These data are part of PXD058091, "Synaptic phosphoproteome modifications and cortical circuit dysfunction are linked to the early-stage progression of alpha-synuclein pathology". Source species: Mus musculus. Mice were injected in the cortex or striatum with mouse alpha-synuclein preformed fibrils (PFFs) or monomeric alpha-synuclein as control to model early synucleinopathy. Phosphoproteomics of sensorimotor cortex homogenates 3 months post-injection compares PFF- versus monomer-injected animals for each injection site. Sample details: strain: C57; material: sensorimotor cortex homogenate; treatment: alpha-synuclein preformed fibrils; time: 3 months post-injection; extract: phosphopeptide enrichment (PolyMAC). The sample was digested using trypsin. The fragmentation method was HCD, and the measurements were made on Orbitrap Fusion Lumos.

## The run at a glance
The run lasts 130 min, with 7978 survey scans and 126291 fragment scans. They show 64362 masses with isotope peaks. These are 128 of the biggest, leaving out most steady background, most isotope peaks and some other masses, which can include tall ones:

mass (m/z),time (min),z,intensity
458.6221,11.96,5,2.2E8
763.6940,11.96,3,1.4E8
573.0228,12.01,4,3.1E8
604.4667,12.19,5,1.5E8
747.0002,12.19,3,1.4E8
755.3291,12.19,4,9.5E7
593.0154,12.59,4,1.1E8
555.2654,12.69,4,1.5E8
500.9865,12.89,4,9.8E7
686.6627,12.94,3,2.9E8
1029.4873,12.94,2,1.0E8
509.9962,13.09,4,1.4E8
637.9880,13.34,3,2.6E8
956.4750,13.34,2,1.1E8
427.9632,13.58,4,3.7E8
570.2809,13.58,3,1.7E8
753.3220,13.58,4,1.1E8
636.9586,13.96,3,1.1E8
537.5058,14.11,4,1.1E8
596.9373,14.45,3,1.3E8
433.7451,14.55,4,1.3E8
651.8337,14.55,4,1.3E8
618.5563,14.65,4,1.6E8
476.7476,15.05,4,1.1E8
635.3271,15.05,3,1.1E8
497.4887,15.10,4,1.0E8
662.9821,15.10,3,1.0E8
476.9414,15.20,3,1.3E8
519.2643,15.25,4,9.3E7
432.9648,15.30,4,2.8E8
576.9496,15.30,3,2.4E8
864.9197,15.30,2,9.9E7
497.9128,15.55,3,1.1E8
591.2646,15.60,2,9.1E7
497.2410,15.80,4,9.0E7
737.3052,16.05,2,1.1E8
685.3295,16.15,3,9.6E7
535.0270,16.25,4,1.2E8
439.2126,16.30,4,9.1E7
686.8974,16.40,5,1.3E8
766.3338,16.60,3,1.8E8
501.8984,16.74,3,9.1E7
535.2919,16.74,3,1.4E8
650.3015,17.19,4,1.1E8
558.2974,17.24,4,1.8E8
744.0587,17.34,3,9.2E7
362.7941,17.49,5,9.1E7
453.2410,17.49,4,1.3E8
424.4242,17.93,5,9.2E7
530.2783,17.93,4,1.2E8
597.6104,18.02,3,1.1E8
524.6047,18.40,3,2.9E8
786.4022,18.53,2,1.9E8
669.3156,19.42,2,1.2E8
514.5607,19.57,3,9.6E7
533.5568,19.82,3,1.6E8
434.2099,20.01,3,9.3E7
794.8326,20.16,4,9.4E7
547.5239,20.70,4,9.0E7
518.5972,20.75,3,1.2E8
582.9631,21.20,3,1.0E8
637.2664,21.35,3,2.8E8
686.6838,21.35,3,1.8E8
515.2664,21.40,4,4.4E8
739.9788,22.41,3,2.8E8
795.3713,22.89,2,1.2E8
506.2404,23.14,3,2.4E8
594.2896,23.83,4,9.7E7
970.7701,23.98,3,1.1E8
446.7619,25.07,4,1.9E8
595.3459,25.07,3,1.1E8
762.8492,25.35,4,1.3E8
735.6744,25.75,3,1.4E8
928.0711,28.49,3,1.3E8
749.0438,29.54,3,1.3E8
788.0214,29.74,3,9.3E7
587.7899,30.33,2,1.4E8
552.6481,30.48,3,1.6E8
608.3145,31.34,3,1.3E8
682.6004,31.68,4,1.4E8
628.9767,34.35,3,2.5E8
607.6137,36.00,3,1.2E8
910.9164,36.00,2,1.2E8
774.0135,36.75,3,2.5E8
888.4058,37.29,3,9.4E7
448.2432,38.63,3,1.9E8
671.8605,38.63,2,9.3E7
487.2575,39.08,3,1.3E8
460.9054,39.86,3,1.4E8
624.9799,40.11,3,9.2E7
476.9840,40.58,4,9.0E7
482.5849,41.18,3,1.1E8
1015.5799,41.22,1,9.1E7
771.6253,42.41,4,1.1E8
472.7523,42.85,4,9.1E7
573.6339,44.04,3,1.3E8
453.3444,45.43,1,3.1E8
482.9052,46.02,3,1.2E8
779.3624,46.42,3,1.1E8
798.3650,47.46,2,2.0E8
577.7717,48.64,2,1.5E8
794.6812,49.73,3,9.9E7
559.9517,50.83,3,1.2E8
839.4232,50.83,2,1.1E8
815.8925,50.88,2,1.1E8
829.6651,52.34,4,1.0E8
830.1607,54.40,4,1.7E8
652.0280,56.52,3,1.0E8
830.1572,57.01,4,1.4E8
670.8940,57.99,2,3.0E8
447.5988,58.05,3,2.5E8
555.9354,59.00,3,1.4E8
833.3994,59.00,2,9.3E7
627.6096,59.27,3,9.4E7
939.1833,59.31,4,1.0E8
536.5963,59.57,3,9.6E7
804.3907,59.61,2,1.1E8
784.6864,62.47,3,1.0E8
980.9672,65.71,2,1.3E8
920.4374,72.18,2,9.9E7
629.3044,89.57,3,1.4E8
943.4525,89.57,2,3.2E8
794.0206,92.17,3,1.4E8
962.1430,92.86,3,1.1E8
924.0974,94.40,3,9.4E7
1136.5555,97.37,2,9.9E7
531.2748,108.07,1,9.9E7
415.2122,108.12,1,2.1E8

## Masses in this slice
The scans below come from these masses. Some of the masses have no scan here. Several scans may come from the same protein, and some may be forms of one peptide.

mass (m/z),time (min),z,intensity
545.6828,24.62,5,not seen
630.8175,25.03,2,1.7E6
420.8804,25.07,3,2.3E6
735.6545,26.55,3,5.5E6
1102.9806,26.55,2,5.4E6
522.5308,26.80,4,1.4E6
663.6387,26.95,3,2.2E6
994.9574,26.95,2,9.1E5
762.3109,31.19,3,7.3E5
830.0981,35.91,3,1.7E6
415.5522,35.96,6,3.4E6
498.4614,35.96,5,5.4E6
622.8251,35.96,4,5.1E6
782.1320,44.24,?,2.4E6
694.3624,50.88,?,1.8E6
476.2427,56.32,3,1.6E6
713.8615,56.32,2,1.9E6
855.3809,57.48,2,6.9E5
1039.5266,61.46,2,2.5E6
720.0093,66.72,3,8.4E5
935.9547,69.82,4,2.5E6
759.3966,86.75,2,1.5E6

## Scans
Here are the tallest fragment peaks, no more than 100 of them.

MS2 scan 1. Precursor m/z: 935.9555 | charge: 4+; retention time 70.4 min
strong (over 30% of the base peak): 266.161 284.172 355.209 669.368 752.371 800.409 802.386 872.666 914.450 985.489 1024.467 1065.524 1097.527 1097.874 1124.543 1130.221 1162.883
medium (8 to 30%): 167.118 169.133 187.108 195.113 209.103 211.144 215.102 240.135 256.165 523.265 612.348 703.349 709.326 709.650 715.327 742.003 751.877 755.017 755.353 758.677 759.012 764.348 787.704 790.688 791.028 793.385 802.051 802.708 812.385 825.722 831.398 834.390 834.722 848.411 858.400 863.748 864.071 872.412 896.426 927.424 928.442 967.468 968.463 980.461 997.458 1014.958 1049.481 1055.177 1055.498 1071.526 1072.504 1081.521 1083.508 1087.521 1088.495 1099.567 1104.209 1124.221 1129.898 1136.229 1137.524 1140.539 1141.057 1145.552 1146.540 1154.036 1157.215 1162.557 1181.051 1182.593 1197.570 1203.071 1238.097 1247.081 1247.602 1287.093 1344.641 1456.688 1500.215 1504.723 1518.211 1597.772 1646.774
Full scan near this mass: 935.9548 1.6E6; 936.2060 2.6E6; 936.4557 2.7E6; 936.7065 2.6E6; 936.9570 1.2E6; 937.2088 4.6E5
Labelled peaks:
284.172  y(2) +HK
355.209  y(3) +A
612.348  y(6) +GTV
669.368  y(7) +G
800.409  y(8) +M
914.450  y(9) +N
985.489  y(10) +A
1162.557  y(32)^3+
256.165  b(3) +AAI
928.442  b(16)^2+
266.161  y(2)-18
968.463  y(10)-17
1247.602  p^3+
715.327  int(PPVYEE)
1162.883  y(32)^3+ isotope
Candidate sequences:
- AAIPPPVYEEPDRPRS(ph)PTGPSNSFLANMGGTVAHK: 65%
- AAIPPPVY(ph)EEPDRPRSPTGPSNSFLANMGGTVAHK: 15%
The peaks do not settle the modification site.
From: Splicing factor 45 (Rbm17, Q8JZX4), if the peptide is right

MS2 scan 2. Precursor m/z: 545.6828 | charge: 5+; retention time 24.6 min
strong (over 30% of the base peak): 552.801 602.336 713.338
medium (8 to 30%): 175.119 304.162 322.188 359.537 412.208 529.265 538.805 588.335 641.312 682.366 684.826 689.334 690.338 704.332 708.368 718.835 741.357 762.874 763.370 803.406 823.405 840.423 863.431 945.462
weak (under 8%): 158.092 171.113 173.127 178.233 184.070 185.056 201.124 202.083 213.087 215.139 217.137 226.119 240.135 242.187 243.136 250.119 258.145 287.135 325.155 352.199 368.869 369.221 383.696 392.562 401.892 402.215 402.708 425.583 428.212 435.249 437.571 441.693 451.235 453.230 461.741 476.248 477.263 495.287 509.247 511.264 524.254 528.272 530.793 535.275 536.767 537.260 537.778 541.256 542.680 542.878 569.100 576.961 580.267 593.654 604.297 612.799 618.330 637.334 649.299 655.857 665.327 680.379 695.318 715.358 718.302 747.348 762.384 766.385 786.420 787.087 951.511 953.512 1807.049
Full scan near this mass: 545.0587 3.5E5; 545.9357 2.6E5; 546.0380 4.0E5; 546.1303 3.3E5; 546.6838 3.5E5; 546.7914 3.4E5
Labelled peaks:
175.119  y(1) +R
304.162  y(2) +E
451.235  y(3) +F
226.119  y(3)^2+
580.267  y(4) +E
840.423  y(6) +FL
953.512  y(7) +I
477.263  y(7)^2+
649.299  b(5)
762.384  b(6) +I
158.092  y(1)-17
287.135  y(2)-17
823.405  y(6)-17
412.208  y(6)-17^2+
Candidate sequences:
- C(cam)VIFEIPGAPDDEAVRIFLEFER picked at isotope +2: 80%
From: Splicing factor 45 (Rbm17, Q8JZX4), if the peptide is right

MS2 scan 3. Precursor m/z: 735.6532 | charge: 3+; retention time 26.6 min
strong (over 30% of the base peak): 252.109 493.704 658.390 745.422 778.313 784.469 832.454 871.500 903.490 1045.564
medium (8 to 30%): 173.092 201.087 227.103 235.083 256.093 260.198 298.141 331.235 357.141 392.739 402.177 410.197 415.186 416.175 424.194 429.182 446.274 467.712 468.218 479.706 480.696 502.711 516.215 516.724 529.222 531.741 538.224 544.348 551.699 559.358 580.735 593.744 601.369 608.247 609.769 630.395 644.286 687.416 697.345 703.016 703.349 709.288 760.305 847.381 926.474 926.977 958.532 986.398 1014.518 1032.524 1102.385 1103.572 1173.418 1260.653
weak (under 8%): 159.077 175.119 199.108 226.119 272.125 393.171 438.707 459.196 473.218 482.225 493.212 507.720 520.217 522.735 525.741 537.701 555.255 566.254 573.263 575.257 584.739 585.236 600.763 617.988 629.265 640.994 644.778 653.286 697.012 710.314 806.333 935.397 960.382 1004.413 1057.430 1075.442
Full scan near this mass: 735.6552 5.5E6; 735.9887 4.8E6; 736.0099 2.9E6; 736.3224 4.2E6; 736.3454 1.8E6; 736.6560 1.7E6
Labelled peaks:
260.198  y(2) +LK
331.235  y(3) +A
544.348  y(6) +GGV
601.369  y(7) +G
658.390  y(8) +G
745.422  y(9) +S
832.454  y(10) +S
903.490  y(11) +A
1103.572  y(13) +AE
252.109  b(2) +NH
493.212  b(5) +PGS
608.247  b(6) +D
709.288  b(7) +T
1102.385  b(10) +S(ph)PE
551.699  b(10)^2+
1173.418  b(11) +A
1014.518  y(12)-18
235.083  b(2)-17
778.313  b(8)-98
1004.413  b(10)-98
502.711  b(10)-98^2+
1075.442  b(11)-98
538.224  b(11)-98^2+
272.125  int(AEA)
298.141  int(PEA)
357.141  int(PGSD)
Candidate sequences:
- NHPGSDTS(ph)PEAEASSGGGGVALK: 98%
From: Large neutral amino acids transporter small subunit 2 (Slc7a8, Q9QXW9)

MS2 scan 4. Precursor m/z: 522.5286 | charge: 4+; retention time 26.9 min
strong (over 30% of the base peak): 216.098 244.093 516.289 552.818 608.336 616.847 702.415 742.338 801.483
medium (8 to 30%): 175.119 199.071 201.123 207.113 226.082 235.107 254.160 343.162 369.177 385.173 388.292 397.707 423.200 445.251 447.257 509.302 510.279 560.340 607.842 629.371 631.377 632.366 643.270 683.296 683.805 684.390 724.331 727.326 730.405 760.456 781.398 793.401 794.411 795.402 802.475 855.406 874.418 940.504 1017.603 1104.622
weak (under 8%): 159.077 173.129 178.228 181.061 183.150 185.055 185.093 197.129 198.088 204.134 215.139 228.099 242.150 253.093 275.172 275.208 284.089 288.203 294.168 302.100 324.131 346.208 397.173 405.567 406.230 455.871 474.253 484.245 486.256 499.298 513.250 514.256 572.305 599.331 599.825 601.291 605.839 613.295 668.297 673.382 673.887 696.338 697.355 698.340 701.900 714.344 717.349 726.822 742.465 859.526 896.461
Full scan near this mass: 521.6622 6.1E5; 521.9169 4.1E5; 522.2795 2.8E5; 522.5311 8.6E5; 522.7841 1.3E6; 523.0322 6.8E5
Labelled peaks:
275.208  y(2) +KK
388.292  y(3) +L
632.366  y(5) +ED
760.456  y(6) +K
254.160  y(6)^3+
859.526  y(7) +V
1017.603  y(9) +SA
509.302  y(9)^2+
1104.622  y(10) +S
552.818  y(10)^2+
616.847  y(11)^2+ +Q
673.382  y(12)^2+ +L
701.900  y(13)^2+ +G
730.405  y(14)^2+ +G
197.129  b(2) +VP
484.245  b(5) +SAE
742.338  b(9)
607.842  y(11)-18^2+
608.336  y(11)-17^2+
724.331  b(9)-18
714.344  a(9)
385.173  int(PSAE)
486.256  int(KEDL)
673.887  y(12)^2+ isotope
Candidate sequences:
- VPSAESGGGLQSSAVKEDLKK: 99%
From: MICOS complex subunit Mic25 (Chchd6, Q91VN4)
Apparently also in the isolation window: NEVAALTAAGK, charge 2, m/z 522.79; its peaks: y(2) 204.134, b(2) 244.093, y(3) 275.172, b(3) 343.162, y(4) 346.208, y(5) 447.257, y(6) 560.340, y(7) 631.377, y(8) 702.415, y(9) 801.483

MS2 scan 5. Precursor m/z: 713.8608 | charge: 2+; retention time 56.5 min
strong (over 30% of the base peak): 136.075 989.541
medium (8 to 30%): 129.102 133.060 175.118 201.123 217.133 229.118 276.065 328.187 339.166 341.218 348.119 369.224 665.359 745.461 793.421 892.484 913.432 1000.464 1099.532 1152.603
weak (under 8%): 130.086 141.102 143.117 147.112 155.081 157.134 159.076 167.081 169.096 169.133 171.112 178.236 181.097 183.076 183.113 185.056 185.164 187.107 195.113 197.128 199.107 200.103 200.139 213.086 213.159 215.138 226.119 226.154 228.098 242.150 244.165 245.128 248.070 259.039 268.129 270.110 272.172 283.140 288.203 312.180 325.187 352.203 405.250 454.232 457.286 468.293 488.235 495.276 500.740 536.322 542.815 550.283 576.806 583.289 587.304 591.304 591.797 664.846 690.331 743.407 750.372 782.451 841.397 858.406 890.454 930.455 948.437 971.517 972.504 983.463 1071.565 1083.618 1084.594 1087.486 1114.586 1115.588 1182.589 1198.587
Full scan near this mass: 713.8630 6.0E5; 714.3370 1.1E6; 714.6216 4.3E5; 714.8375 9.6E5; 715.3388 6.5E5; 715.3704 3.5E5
Labelled peaks:
175.118  y(1) +R
312.180  y(2) +H
587.304  y(4) +QF
750.372  y(5) +Y
913.432  y(6) +Y
1000.464  y(7) +S
500.740  y(7)^2+
1099.532  y(8) +V
1198.587  y(9) +V
229.118  b(2) +DL
328.187  b(3) +V
201.123  a(2)
136.075  immonium Y
Candidate sequences:
- DLVVSYYQFHR: 99%
From: Sulfotransferase 4A1 (Sult4a1, P63046)
Apparently also in the isolation window: DC(cam)YPVQETFIR, charge 2, m/z 714.34; its peaks: b(2) 276.065, y(2) 288.203, y(4) 536.322, y(5) 665.359, y(6) 793.421, y(7) 892.484, y(8) 989.541, y(9) 1152.603

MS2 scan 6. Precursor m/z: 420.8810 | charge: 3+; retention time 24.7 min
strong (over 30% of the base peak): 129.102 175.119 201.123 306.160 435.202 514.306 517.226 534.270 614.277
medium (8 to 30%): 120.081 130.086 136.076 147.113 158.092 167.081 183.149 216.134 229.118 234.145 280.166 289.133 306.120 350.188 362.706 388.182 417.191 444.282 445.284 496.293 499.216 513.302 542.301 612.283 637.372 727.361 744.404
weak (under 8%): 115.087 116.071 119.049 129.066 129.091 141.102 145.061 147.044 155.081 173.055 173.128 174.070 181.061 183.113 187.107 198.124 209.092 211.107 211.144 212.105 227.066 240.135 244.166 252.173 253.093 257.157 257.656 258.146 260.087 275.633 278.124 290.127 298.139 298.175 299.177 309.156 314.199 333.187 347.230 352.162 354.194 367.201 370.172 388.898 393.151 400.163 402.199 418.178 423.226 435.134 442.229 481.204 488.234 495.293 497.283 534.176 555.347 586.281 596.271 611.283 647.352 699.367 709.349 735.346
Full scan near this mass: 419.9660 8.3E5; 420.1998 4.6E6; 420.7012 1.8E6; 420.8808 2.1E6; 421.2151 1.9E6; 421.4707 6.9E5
Labelled peaks:
175.119  y(1) +R
306.160  y(2) +M
435.202  y(3) +E
534.270  y(4) +V
647.352  y(5) +I
744.404  y(6) +P
173.055  b(2) +DG
260.087  b(3) +S
388.182  b(4) +K
517.226  b(5) +E
614.277  b(6) +P
727.361  b(7) +I
158.092  y(1)-17
289.133  y(2)-17
417.191  y(3)-18
418.178  y(3)-17
370.172  b(4)-18
499.216  b(5)-18
596.271  b(6)-18
709.349  b(7)-18
145.061  a(2)
586.281  a(6)
699.367  a(7)
183.149  int(PI-28)
198.124  int(SK-18)
201.123  int(VE-28)
211.107  int(VE-18)
211.144  int(PI)
216.134  int(SK)
229.118  int(VE)
240.135  int(KE-18)
258.146  int(KE)
402.199  int(GSKE)
442.229  int(SKEP)
Candidate sequences:
- DGSKEPIVEMR: 99%
From: Neural cell adhesion molecule 2 (Ncam2, O35136)

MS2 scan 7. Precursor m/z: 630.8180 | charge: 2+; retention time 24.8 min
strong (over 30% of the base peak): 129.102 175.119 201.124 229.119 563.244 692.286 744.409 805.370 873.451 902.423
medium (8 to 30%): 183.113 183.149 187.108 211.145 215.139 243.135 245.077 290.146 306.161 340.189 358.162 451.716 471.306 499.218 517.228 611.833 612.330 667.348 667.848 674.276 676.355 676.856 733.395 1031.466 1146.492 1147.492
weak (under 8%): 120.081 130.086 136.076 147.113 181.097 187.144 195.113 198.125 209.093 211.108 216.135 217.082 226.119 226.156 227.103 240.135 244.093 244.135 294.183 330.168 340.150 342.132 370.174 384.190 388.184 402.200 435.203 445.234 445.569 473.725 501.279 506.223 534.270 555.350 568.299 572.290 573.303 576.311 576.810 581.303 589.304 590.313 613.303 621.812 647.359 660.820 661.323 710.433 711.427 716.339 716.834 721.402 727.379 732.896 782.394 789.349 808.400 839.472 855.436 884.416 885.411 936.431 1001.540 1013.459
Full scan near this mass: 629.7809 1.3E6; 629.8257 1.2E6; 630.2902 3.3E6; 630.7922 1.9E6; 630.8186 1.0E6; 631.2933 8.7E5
The same neutral mass as scan 6, at another charge and at about the same time. The peaks in common include scan 6's b(4), b(5), y(1), y(2), y(3), y(4), y(5) and y(6).
Labelled peaks:
175.119  y(1) +R
306.161  y(2) +M
435.203  y(3) +E
534.270  y(4) +V
647.359  y(5) +I
744.409  y(6) +P
873.451  y(7) +E
1001.540  y(8) +K
501.279  y(8)^2+
573.303  y(10)^2+ +GS
388.184  b(4)
517.228  b(5) +E
727.379  y(6)-17
855.436  y(7)-18
370.174  b(4)-18
499.218  b(5)-18
621.812  p-18^2+
340.189  int(EPI)
402.200  int(GSKE)
Candidate sequences:
- DGSKEPIVEMR: 99%
From: Neural cell adhesion molecule 2 (Ncam2, O35136)
Apparently also in the isolation window: IDEPLEGSEDR, charge 2, m/z 630.29; its peaks: b(2) 229.119, y(2) 290.146, b(3) 358.162, y(4) 506.223, y(5) 563.244, b(5) 568.299, y(6) 692.286, y(7) 805.370, y(8) 902.423, y(9) 1031.466, y(10) 1146.492

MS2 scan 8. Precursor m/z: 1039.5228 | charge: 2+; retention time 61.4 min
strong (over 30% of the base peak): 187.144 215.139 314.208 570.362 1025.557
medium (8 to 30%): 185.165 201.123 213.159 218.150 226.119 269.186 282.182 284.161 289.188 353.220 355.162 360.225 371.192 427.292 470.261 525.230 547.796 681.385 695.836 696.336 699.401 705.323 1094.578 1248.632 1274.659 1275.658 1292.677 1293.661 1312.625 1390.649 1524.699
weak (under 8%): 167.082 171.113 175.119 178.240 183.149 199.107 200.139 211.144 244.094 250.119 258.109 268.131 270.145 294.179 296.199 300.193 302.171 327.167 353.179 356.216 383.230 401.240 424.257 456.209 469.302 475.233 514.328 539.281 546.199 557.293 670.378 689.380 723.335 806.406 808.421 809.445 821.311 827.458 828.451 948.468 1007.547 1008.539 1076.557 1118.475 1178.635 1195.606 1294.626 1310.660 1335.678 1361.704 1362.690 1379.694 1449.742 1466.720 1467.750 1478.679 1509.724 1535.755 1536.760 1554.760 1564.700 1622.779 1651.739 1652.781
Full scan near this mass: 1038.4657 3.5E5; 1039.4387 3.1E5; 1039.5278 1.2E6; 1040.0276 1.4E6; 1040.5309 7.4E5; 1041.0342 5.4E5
Labelled peaks:
218.150  y(2) +AK
289.188  y(3) +A
360.225  y(4) +A
570.362  y(6) +PL
699.401  y(7) +E
827.458  y(8) +Q
1025.557  y(10) +PT
1390.649  y(13) +PTS(ph)
695.836  y(13)^2+
1651.739  y(16) +SSS
215.139  b(2) +TL
314.208  b(3) +V
427.292  b(4) +L
514.328  b(5) +S
200.139  y(2)-18
201.123  y(2)-17
681.385  y(7)-18
809.445  y(8)-18
1007.547  y(10)-18
1008.539  y(10)-17
1094.578  y(11)-98
547.796  y(11)-98^2+
1292.677  y(13)-98
296.199  b(3)-18
670.378  b(7)-18
187.144  a(2)
171.113  int(PT-28)
183.149  int(PL-28)
185.165  int(LV-28)
199.107  int(PT)
211.144  int(PL)
213.159  int(LV)
258.109  int(QE)
282.182  int(PLA)
300.193  int(VLS)
327.167  int(PTQ)
353.220  int(PLAA)
355.162  int(QEP)
424.257  int(PLAAA)
456.209  int(PTQE)
696.336  y(13)^2+ isotope
Candidate sequences:
- TLVLSSSPTS(ph)PTQEPLAAAK: 99%
From: Rab-3A-interacting protein (Rab3ip, Q68EF0)

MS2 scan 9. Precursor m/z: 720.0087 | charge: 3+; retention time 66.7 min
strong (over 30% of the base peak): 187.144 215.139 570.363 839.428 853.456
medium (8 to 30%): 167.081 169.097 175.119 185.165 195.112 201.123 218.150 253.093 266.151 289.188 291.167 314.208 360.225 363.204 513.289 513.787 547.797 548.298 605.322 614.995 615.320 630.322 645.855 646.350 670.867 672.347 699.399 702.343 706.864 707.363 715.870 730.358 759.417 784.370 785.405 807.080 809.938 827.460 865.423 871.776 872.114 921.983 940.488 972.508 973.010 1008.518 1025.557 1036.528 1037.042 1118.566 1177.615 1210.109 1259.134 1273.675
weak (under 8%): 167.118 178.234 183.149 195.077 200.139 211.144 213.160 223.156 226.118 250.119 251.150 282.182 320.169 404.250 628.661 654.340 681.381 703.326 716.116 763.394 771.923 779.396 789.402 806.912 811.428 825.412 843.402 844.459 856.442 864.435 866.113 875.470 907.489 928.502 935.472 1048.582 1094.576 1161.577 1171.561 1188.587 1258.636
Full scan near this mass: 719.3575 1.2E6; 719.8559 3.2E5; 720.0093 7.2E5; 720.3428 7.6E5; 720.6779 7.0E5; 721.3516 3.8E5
Compared with scan 8, the neutral mass is about 79.97 Da heavier. Recurring here: scan 8's b(3), y(2), y(3), y(4), y(6), y(7), y(8) and y(10).
Labelled peaks:
218.150  y(2) +AK
289.188  y(3) +A
360.225  y(4) +A
570.363  y(6) +PL
699.399  y(7) +E
827.460  y(8) +Q
928.502  y(9) +T
1025.557  y(10) +P
513.289  y(10)^2+
215.139  b(2) +TL
314.208  b(3) +V
200.139  y(2)-18
201.123  y(2)-17
681.381  y(7)-18
1008.518  y(10)-17
1094.576  y(11)-98
547.797  y(11)-98^2+
730.358  y(14)-98^2+
187.144  a(2)
282.182  int(PLA)
513.787  y(10)^2+ isotope
548.298  y(11)-98^2+ isotope
Candidate sequences:
- TLVLSSS(ph)PTS(ph)PTQEPLAAAK: 65%
- TLVLSS(ph)SPTS(ph)PTQEPLAAAK: 15%
- TLVLS(ph)SSPTS(ph)PTQEPLAAAK: 10%
The peaks do not settle the modification site.
From: Rab-3A-interacting protein (Rab3ip, Q68EF0)

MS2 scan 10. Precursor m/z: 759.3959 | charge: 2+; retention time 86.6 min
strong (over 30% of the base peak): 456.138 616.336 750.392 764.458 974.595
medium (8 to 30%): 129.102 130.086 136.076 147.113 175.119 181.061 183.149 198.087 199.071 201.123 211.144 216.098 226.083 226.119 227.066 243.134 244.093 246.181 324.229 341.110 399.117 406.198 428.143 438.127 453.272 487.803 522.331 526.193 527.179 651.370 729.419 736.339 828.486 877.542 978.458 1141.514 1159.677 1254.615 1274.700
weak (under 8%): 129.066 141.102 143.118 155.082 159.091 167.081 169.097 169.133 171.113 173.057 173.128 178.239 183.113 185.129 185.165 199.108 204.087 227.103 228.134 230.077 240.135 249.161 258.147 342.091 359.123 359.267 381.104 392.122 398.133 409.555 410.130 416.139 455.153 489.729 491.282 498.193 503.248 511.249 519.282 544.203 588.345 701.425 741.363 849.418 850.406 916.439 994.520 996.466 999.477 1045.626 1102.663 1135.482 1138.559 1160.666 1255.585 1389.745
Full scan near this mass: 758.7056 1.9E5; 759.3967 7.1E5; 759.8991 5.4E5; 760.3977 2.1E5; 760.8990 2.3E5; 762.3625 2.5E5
Labelled peaks:
147.113  y(1) +K
246.181  y(2) +V
359.267  y(3) +I
522.331  y(4) +Y
651.370  y(5) +E
764.458  y(6) +L
877.542  y(7) +I
974.595  y(8) +P
487.803  y(8)^2+
1045.626  y(9) +A
1102.663  y(10) +G
1159.677  y(11) +G
1274.700  y(12) +D
1389.745  y(13) +D
244.093  b(2) +QD
359.123  b(3) +D
416.139  b(4) +G
544.203  b(6) +GA
996.466  b(10)
129.102  y(1)-18
130.086  y(1)-17
226.083  b(2)-18
227.066  b(2)-17
341.110  b(3)-18
342.091  b(3)-17
398.133  b(4)-18
399.117  b(4)-17
455.153  b(5)-18
456.138  b(5)-17
526.193  b(6)-18
527.179  b(6)-17
736.339  b(8)-18
849.418  b(9)-18
850.406  b(9)-17
978.458  b(10)-18
1141.514  b(11)-18
1254.615  b(12)-18
1255.585  b(12)-17
216.098  a(2)
750.392  p-18^2+
129.066  int(GA)
141.102  int(AP-28)
169.097  int(AP)
173.057  int(DG)
183.149  int(PI-28)
211.144  int(PI)
226.119  int(GAP)
230.077  int(DGG)
243.134  int(LE)
324.229  int(PIL)
406.198  int(LEY)
453.272  int(PILE)
519.282  int(ILEY)
616.336  int(PILEY)
729.419  int(PILEYI)
136.076  immonium Y
Candidate sequences:
- QDDGGAPILEYIVK: 99%
From: Neural cell adhesion molecule 2 (Ncam2, O35136)

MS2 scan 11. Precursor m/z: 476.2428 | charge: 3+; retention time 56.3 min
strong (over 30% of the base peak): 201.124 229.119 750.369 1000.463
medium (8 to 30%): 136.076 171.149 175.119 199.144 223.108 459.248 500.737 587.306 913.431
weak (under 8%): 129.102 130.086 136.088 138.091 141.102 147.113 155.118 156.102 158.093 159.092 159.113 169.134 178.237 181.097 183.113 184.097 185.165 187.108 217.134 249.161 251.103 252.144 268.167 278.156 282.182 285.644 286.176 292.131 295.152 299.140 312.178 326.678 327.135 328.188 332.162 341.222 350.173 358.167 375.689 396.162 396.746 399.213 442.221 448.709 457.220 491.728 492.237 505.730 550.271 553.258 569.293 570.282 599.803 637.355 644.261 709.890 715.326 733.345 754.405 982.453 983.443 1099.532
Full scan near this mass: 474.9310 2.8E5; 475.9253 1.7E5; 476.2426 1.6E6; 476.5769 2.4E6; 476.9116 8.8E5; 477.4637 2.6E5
The same neutral mass as scan 5, in a different charge state and at about the same time. Recurring here: scan 5's y(1), y(2), y(4), y(5), y(6), y(7), y(7)^2+ and y(8).
Labelled peaks:
175.119  y(1) +R
312.178  y(2) +H
459.248  y(3) +F
587.306  y(4) +Q
750.369  y(5) +Y
375.689  y(5)^2+
913.431  y(6) +Y
457.220  y(6)^2+
1000.463  y(7) +S
500.737  y(7)^2+
1099.532  y(8) +V
550.271  y(8)^2+
599.803  y(9)^2+ +V
229.119  b(2) +DL
328.188  b(3) +V
158.093  y(1)-17
295.152  y(2)-17
442.221  y(3)-17
569.293  y(4)-18
570.282  y(4)-17
285.644  y(4)-17^2+
733.345  y(5)-17
448.709  y(6)-17^2+
982.453  y(7)-18
983.443  y(7)-17
491.728  y(7)-18^2+
201.124  a(2)
159.113  int(VS-28)
171.149  int(VV-28)
187.108  int(VS)
199.144  int(VV)
223.108  int(SY-28)
251.103  int(SY)
268.167  int(VVS-18)
286.176  int(VVS)
292.131  int(YQ)
299.140  int(YY-28)
327.135  int(YY)
332.162  int(VSY-18)
350.173  int(VSY)
136.076  immonium Y
Candidate sequences:
- DLVVSYYQFHR: 99%
From: Sulfotransferase 4A1 (Sult4a1, P63046)

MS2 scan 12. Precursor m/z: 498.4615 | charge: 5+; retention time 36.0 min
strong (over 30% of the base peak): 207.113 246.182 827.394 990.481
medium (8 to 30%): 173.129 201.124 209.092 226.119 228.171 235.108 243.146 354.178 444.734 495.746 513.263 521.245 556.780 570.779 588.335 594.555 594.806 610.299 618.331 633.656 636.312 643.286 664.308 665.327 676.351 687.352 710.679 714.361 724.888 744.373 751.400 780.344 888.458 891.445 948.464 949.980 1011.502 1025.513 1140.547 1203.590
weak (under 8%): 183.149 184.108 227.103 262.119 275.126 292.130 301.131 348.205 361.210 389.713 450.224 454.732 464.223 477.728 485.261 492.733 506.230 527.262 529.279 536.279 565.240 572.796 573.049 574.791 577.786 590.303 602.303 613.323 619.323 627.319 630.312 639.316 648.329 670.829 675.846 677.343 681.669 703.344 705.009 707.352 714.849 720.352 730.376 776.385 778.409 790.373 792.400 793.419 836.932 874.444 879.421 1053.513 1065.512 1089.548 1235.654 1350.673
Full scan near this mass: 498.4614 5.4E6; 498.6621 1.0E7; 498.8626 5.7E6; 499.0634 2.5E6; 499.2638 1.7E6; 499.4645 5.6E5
Labelled peaks:
246.182  y(2) +VK
361.210  y(3) +D
588.335  y(5) +QV
751.400  y(6) +Y
888.458  y(7) +H
444.734  y(7)^2+
1025.513  y(8) +H
513.263  y(8)^2+
1235.654  y(10) +PI
618.331  y(10)^2+
724.888  y(13)^2+ +GGV
793.419  y(14)^2+ +H
529.279  y(14)^3+
836.932  y(15)^2+ +S
949.980  y(17)^2+ +PE
633.656  y(17)^3+
676.351  y(18)^3+ +K
714.361  y(19)^3+ +N
792.400  y(21)^3+ +SF
201.124  b(2) +IS
577.786  b(11)^2+
627.319  b(12)^2+ +V
1350.673  b(13) +P
675.846  b(13)^2+
228.171  y(2)-18
173.129  a(2)
348.205  int(PIH)
485.261  int(PIHH)
565.240  int(PESHGG)
648.329  int(PIHHY)
776.385  int(PIHHYQ)
Candidate sequences:
- ISFNKPESHGGVPIHHYQVDVK: 99%
From: Neural cell adhesion molecule 2 (Ncam2, O35136)

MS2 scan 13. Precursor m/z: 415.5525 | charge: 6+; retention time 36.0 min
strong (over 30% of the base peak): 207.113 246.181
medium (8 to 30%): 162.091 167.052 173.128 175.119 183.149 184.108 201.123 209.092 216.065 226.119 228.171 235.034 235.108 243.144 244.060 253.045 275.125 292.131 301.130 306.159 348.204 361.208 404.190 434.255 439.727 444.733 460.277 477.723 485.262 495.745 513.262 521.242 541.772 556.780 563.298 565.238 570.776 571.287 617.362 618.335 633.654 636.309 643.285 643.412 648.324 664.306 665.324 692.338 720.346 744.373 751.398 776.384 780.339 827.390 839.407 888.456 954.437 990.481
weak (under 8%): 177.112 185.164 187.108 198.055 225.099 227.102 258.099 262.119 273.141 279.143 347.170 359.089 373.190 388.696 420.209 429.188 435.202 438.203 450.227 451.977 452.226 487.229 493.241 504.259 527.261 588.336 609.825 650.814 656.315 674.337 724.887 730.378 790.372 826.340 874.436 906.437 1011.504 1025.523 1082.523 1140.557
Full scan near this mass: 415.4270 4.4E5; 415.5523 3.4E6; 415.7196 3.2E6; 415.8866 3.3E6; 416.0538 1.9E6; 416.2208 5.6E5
The same neutral mass as scan 12, in a different charge state and at about the same time. Shared peaks include that scan's y(6), y(7), y(7)^2+, y(8), y(8)^2+, y(10)^2+, y(13)^2+ and y(17)^3+.
Labelled peaks:
246.181  y(2) +VK
361.208  y(3) +D
460.277  y(4) +V
588.336  y(5) +Q
751.398  y(6) +Y
888.456  y(7) +H
444.733  y(7)^2+
1025.523  y(8) +H
513.262  y(8)^2+
618.335  y(10)^2+ +PI
724.887  y(13)^2+ +GGV
633.654  y(17)^3+
201.123  b(2) +IS
228.171  y(2)-18
504.259  y(8)-18^2+
173.128  a(2)
348.204  int(PIH)
429.188  int(HYQ)
485.262  int(PIHH)
565.238  int(PESHGG)
648.324  int(PIHHY)
776.384  int(PIHHYQ)
Candidate sequences:
- ISFNKPESHGGVPIHHYQVDVK: 99%
From: Neural cell adhesion molecule 2 (Ncam2, O35136)

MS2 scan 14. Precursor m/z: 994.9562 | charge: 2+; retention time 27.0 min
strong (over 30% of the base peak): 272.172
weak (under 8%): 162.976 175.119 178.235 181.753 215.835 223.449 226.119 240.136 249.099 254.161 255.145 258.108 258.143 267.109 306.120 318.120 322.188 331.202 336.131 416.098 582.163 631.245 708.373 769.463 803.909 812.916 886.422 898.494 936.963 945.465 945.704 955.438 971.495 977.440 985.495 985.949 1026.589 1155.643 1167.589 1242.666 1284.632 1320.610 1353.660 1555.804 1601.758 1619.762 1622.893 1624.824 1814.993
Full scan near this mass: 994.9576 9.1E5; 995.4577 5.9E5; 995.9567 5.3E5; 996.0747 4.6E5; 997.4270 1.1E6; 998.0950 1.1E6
Labelled peaks:
175.119  y(1) +R
272.172  y(2) +P
769.463  y(7)
898.494  y(8) +E
1026.589  y(9) +K
1155.643  y(10) +E
1242.666  y(11) +S
1555.804  y(14) +PSE
267.109  b(2) +EH
254.161  y(2)-18
255.145  y(2)-17
1624.824  y(15)-98
812.916  y(15)-98^2+
249.099  b(2)-18
336.131  b(3)-98
416.098  b(3)-18
1320.610  b(12)-98
1619.762  b(15)-98
985.949  p-18^2+
240.136  int(EK-18)
258.143  int(EK)
Candidate sequences:
- EHS(ph)PSESEKEVVIADPR: 99%
From: Transcriptional repressor NF-X1 (Nfx1, B1AY10)

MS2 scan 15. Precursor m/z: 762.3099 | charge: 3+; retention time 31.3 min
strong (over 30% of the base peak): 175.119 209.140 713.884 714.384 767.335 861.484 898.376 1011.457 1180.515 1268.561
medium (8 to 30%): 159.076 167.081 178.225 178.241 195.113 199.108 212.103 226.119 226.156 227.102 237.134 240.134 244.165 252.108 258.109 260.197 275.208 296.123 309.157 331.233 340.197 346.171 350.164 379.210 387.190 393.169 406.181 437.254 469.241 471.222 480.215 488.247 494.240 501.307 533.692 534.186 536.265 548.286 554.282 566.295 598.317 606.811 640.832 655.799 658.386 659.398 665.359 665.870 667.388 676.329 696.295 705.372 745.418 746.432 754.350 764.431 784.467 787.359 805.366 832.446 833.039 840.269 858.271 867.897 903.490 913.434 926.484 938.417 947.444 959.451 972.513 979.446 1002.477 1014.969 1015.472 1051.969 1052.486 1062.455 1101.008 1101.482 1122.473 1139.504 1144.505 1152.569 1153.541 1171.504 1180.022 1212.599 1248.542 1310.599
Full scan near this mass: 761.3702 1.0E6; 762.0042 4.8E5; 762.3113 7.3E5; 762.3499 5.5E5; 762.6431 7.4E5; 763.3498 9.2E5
Labelled peaks:
260.197  y(2) +LK
331.233  y(3) +A
244.165  y(5)^2+ +GV
658.386  y(8) +GGG
745.418  y(9) +S
832.446  y(10) +S
903.490  y(11) +A
252.108  b(2) +NH
406.181  b(4) +PG
858.271  b(8)-98
Candidate sequences:
- NHPGS(ph)DTS(ph)PEAEASSGGGGVALK: 45%
- NHPGSDT(ph)S(ph)PEAEASSGGGGVALK: 35%
- NHPGS(ph)DT(ph)SPEAEASSGGGGVALK: 5%
The peaks do not settle the modification site.
From: Large neutral amino acids transporter small subunit 2 (Slc7a8, Q9QXW9)

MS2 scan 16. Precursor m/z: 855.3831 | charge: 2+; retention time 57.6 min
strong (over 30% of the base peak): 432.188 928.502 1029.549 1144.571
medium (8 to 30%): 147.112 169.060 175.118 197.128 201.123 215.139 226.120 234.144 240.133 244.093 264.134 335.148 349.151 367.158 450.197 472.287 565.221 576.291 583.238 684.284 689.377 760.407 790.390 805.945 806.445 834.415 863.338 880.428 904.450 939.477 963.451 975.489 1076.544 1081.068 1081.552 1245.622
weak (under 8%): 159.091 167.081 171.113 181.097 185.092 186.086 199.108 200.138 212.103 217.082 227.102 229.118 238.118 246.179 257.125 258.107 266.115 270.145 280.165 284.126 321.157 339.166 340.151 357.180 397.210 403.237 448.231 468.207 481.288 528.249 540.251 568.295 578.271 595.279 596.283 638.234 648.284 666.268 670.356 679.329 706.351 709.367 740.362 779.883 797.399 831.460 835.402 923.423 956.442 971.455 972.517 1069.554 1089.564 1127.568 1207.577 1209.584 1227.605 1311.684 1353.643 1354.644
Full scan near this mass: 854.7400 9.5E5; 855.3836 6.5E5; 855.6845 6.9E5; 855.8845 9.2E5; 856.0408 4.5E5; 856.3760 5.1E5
Labelled peaks:
175.118  y(1) +R
335.148  y(2) +C(cam)
448.231  y(3) +I
576.291  y(4) +Q
689.377  y(5) +I
760.407  y(6) +A
928.502  y(8) +PA
1029.549  y(9) +T
1144.571  y(10) +D
1245.622  y(11) +T
1227.605  y(11)-18
169.060  b(2)-98
266.115  b(3)-98
367.158  b(4)-98
468.207  b(5)-98
583.238  b(6)-98
684.284  b(7)-98
240.133  int(PAA)
270.145  int(TPA)
Candidate sequences:
- (ac)-S(ph)GPTTDTPAAIQIC(cam)R: 75%
- (ac)-SGPT(ph)TDTPAAIQIC(cam)R: 25%
The peaks do not settle the modification site.
From: Isoform A of Cytosolic acyl coenzyme A thioester hydrolase (Acot7, Q91V12-2) (or a close relative)

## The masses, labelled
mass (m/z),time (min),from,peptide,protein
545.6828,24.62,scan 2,C(cam)VIFEIPGAPDDEAVRIFLEFER picked at isotope +2 (uncertain),"Rbm17, if the peptide is right"
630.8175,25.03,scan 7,DGSKEPIVEMR,Ncam2
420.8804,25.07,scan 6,DGSKEPIVEMR,Ncam2
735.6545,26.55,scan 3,NHPGSDTS(ph)PEAEASSGGGGVALK,Slc7a8
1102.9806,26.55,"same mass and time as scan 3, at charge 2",NHPGSDTS(ph)PEAEASSGGGGVALK,Slc7a8
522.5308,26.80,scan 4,VPSAESGGGLQSSAVKEDLKK,Chchd6
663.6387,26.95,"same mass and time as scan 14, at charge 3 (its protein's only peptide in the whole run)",EHS(ph)PSESEKEVVIADPR,Nfx1 (rests on one peptide)
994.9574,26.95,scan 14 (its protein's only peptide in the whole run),EHS(ph)PSESEKEVVIADPR,Nfx1 (rests on one peptide)
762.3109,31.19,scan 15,NHPGS(ph)DTS(ph)PEAEASSGGGGVALK (site uncertain),Slc7a8
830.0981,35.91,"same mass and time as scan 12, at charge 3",ISFNKPESHGGVPIHHYQVDVK,Ncam2
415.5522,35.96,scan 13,ISFNKPESHGGVPIHHYQVDVK,Ncam2
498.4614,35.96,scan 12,ISFNKPESHGGVPIHHYQVDVK,Ncam2
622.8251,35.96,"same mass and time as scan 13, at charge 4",ISFNKPESHGGVPIHHYQVDVK,Ncam2
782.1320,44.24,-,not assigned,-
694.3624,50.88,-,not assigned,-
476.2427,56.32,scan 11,DLVVSYYQFHR,Sult4a1
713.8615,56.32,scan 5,DLVVSYYQFHR,Sult4a1
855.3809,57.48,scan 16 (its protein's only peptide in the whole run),(ac)-S(ph)GPTTDTPAAIQIC(cam)R (site uncertain),Acot7 (or a close relative) (rests on one peptide)
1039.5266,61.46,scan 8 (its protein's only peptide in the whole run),TLVLSSSPTS(ph)PTQEPLAAAK,Rab3ip (rests on one peptide)
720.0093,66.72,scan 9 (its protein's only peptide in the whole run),TLVLSSS(ph)PTS(ph)PTQEPLAAAK (site uncertain),Rab3ip (rests on one peptide)
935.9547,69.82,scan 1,AAIPPPVYEEPDRPRS(ph)PTGPSNSFLANMGGTVAHK (uncertain),"Rbm17, if the peptide is right"
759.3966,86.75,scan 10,QDDGGAPILEYIVK,Ncam2

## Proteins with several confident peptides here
- Scans 6, 7, 10, 12 and 13: 3 peptides of Neural cell adhesion molecule 2 (Ncam2, O35136). These scans cover residues 514-535, 616-629 and 763-773 of its 837 residues.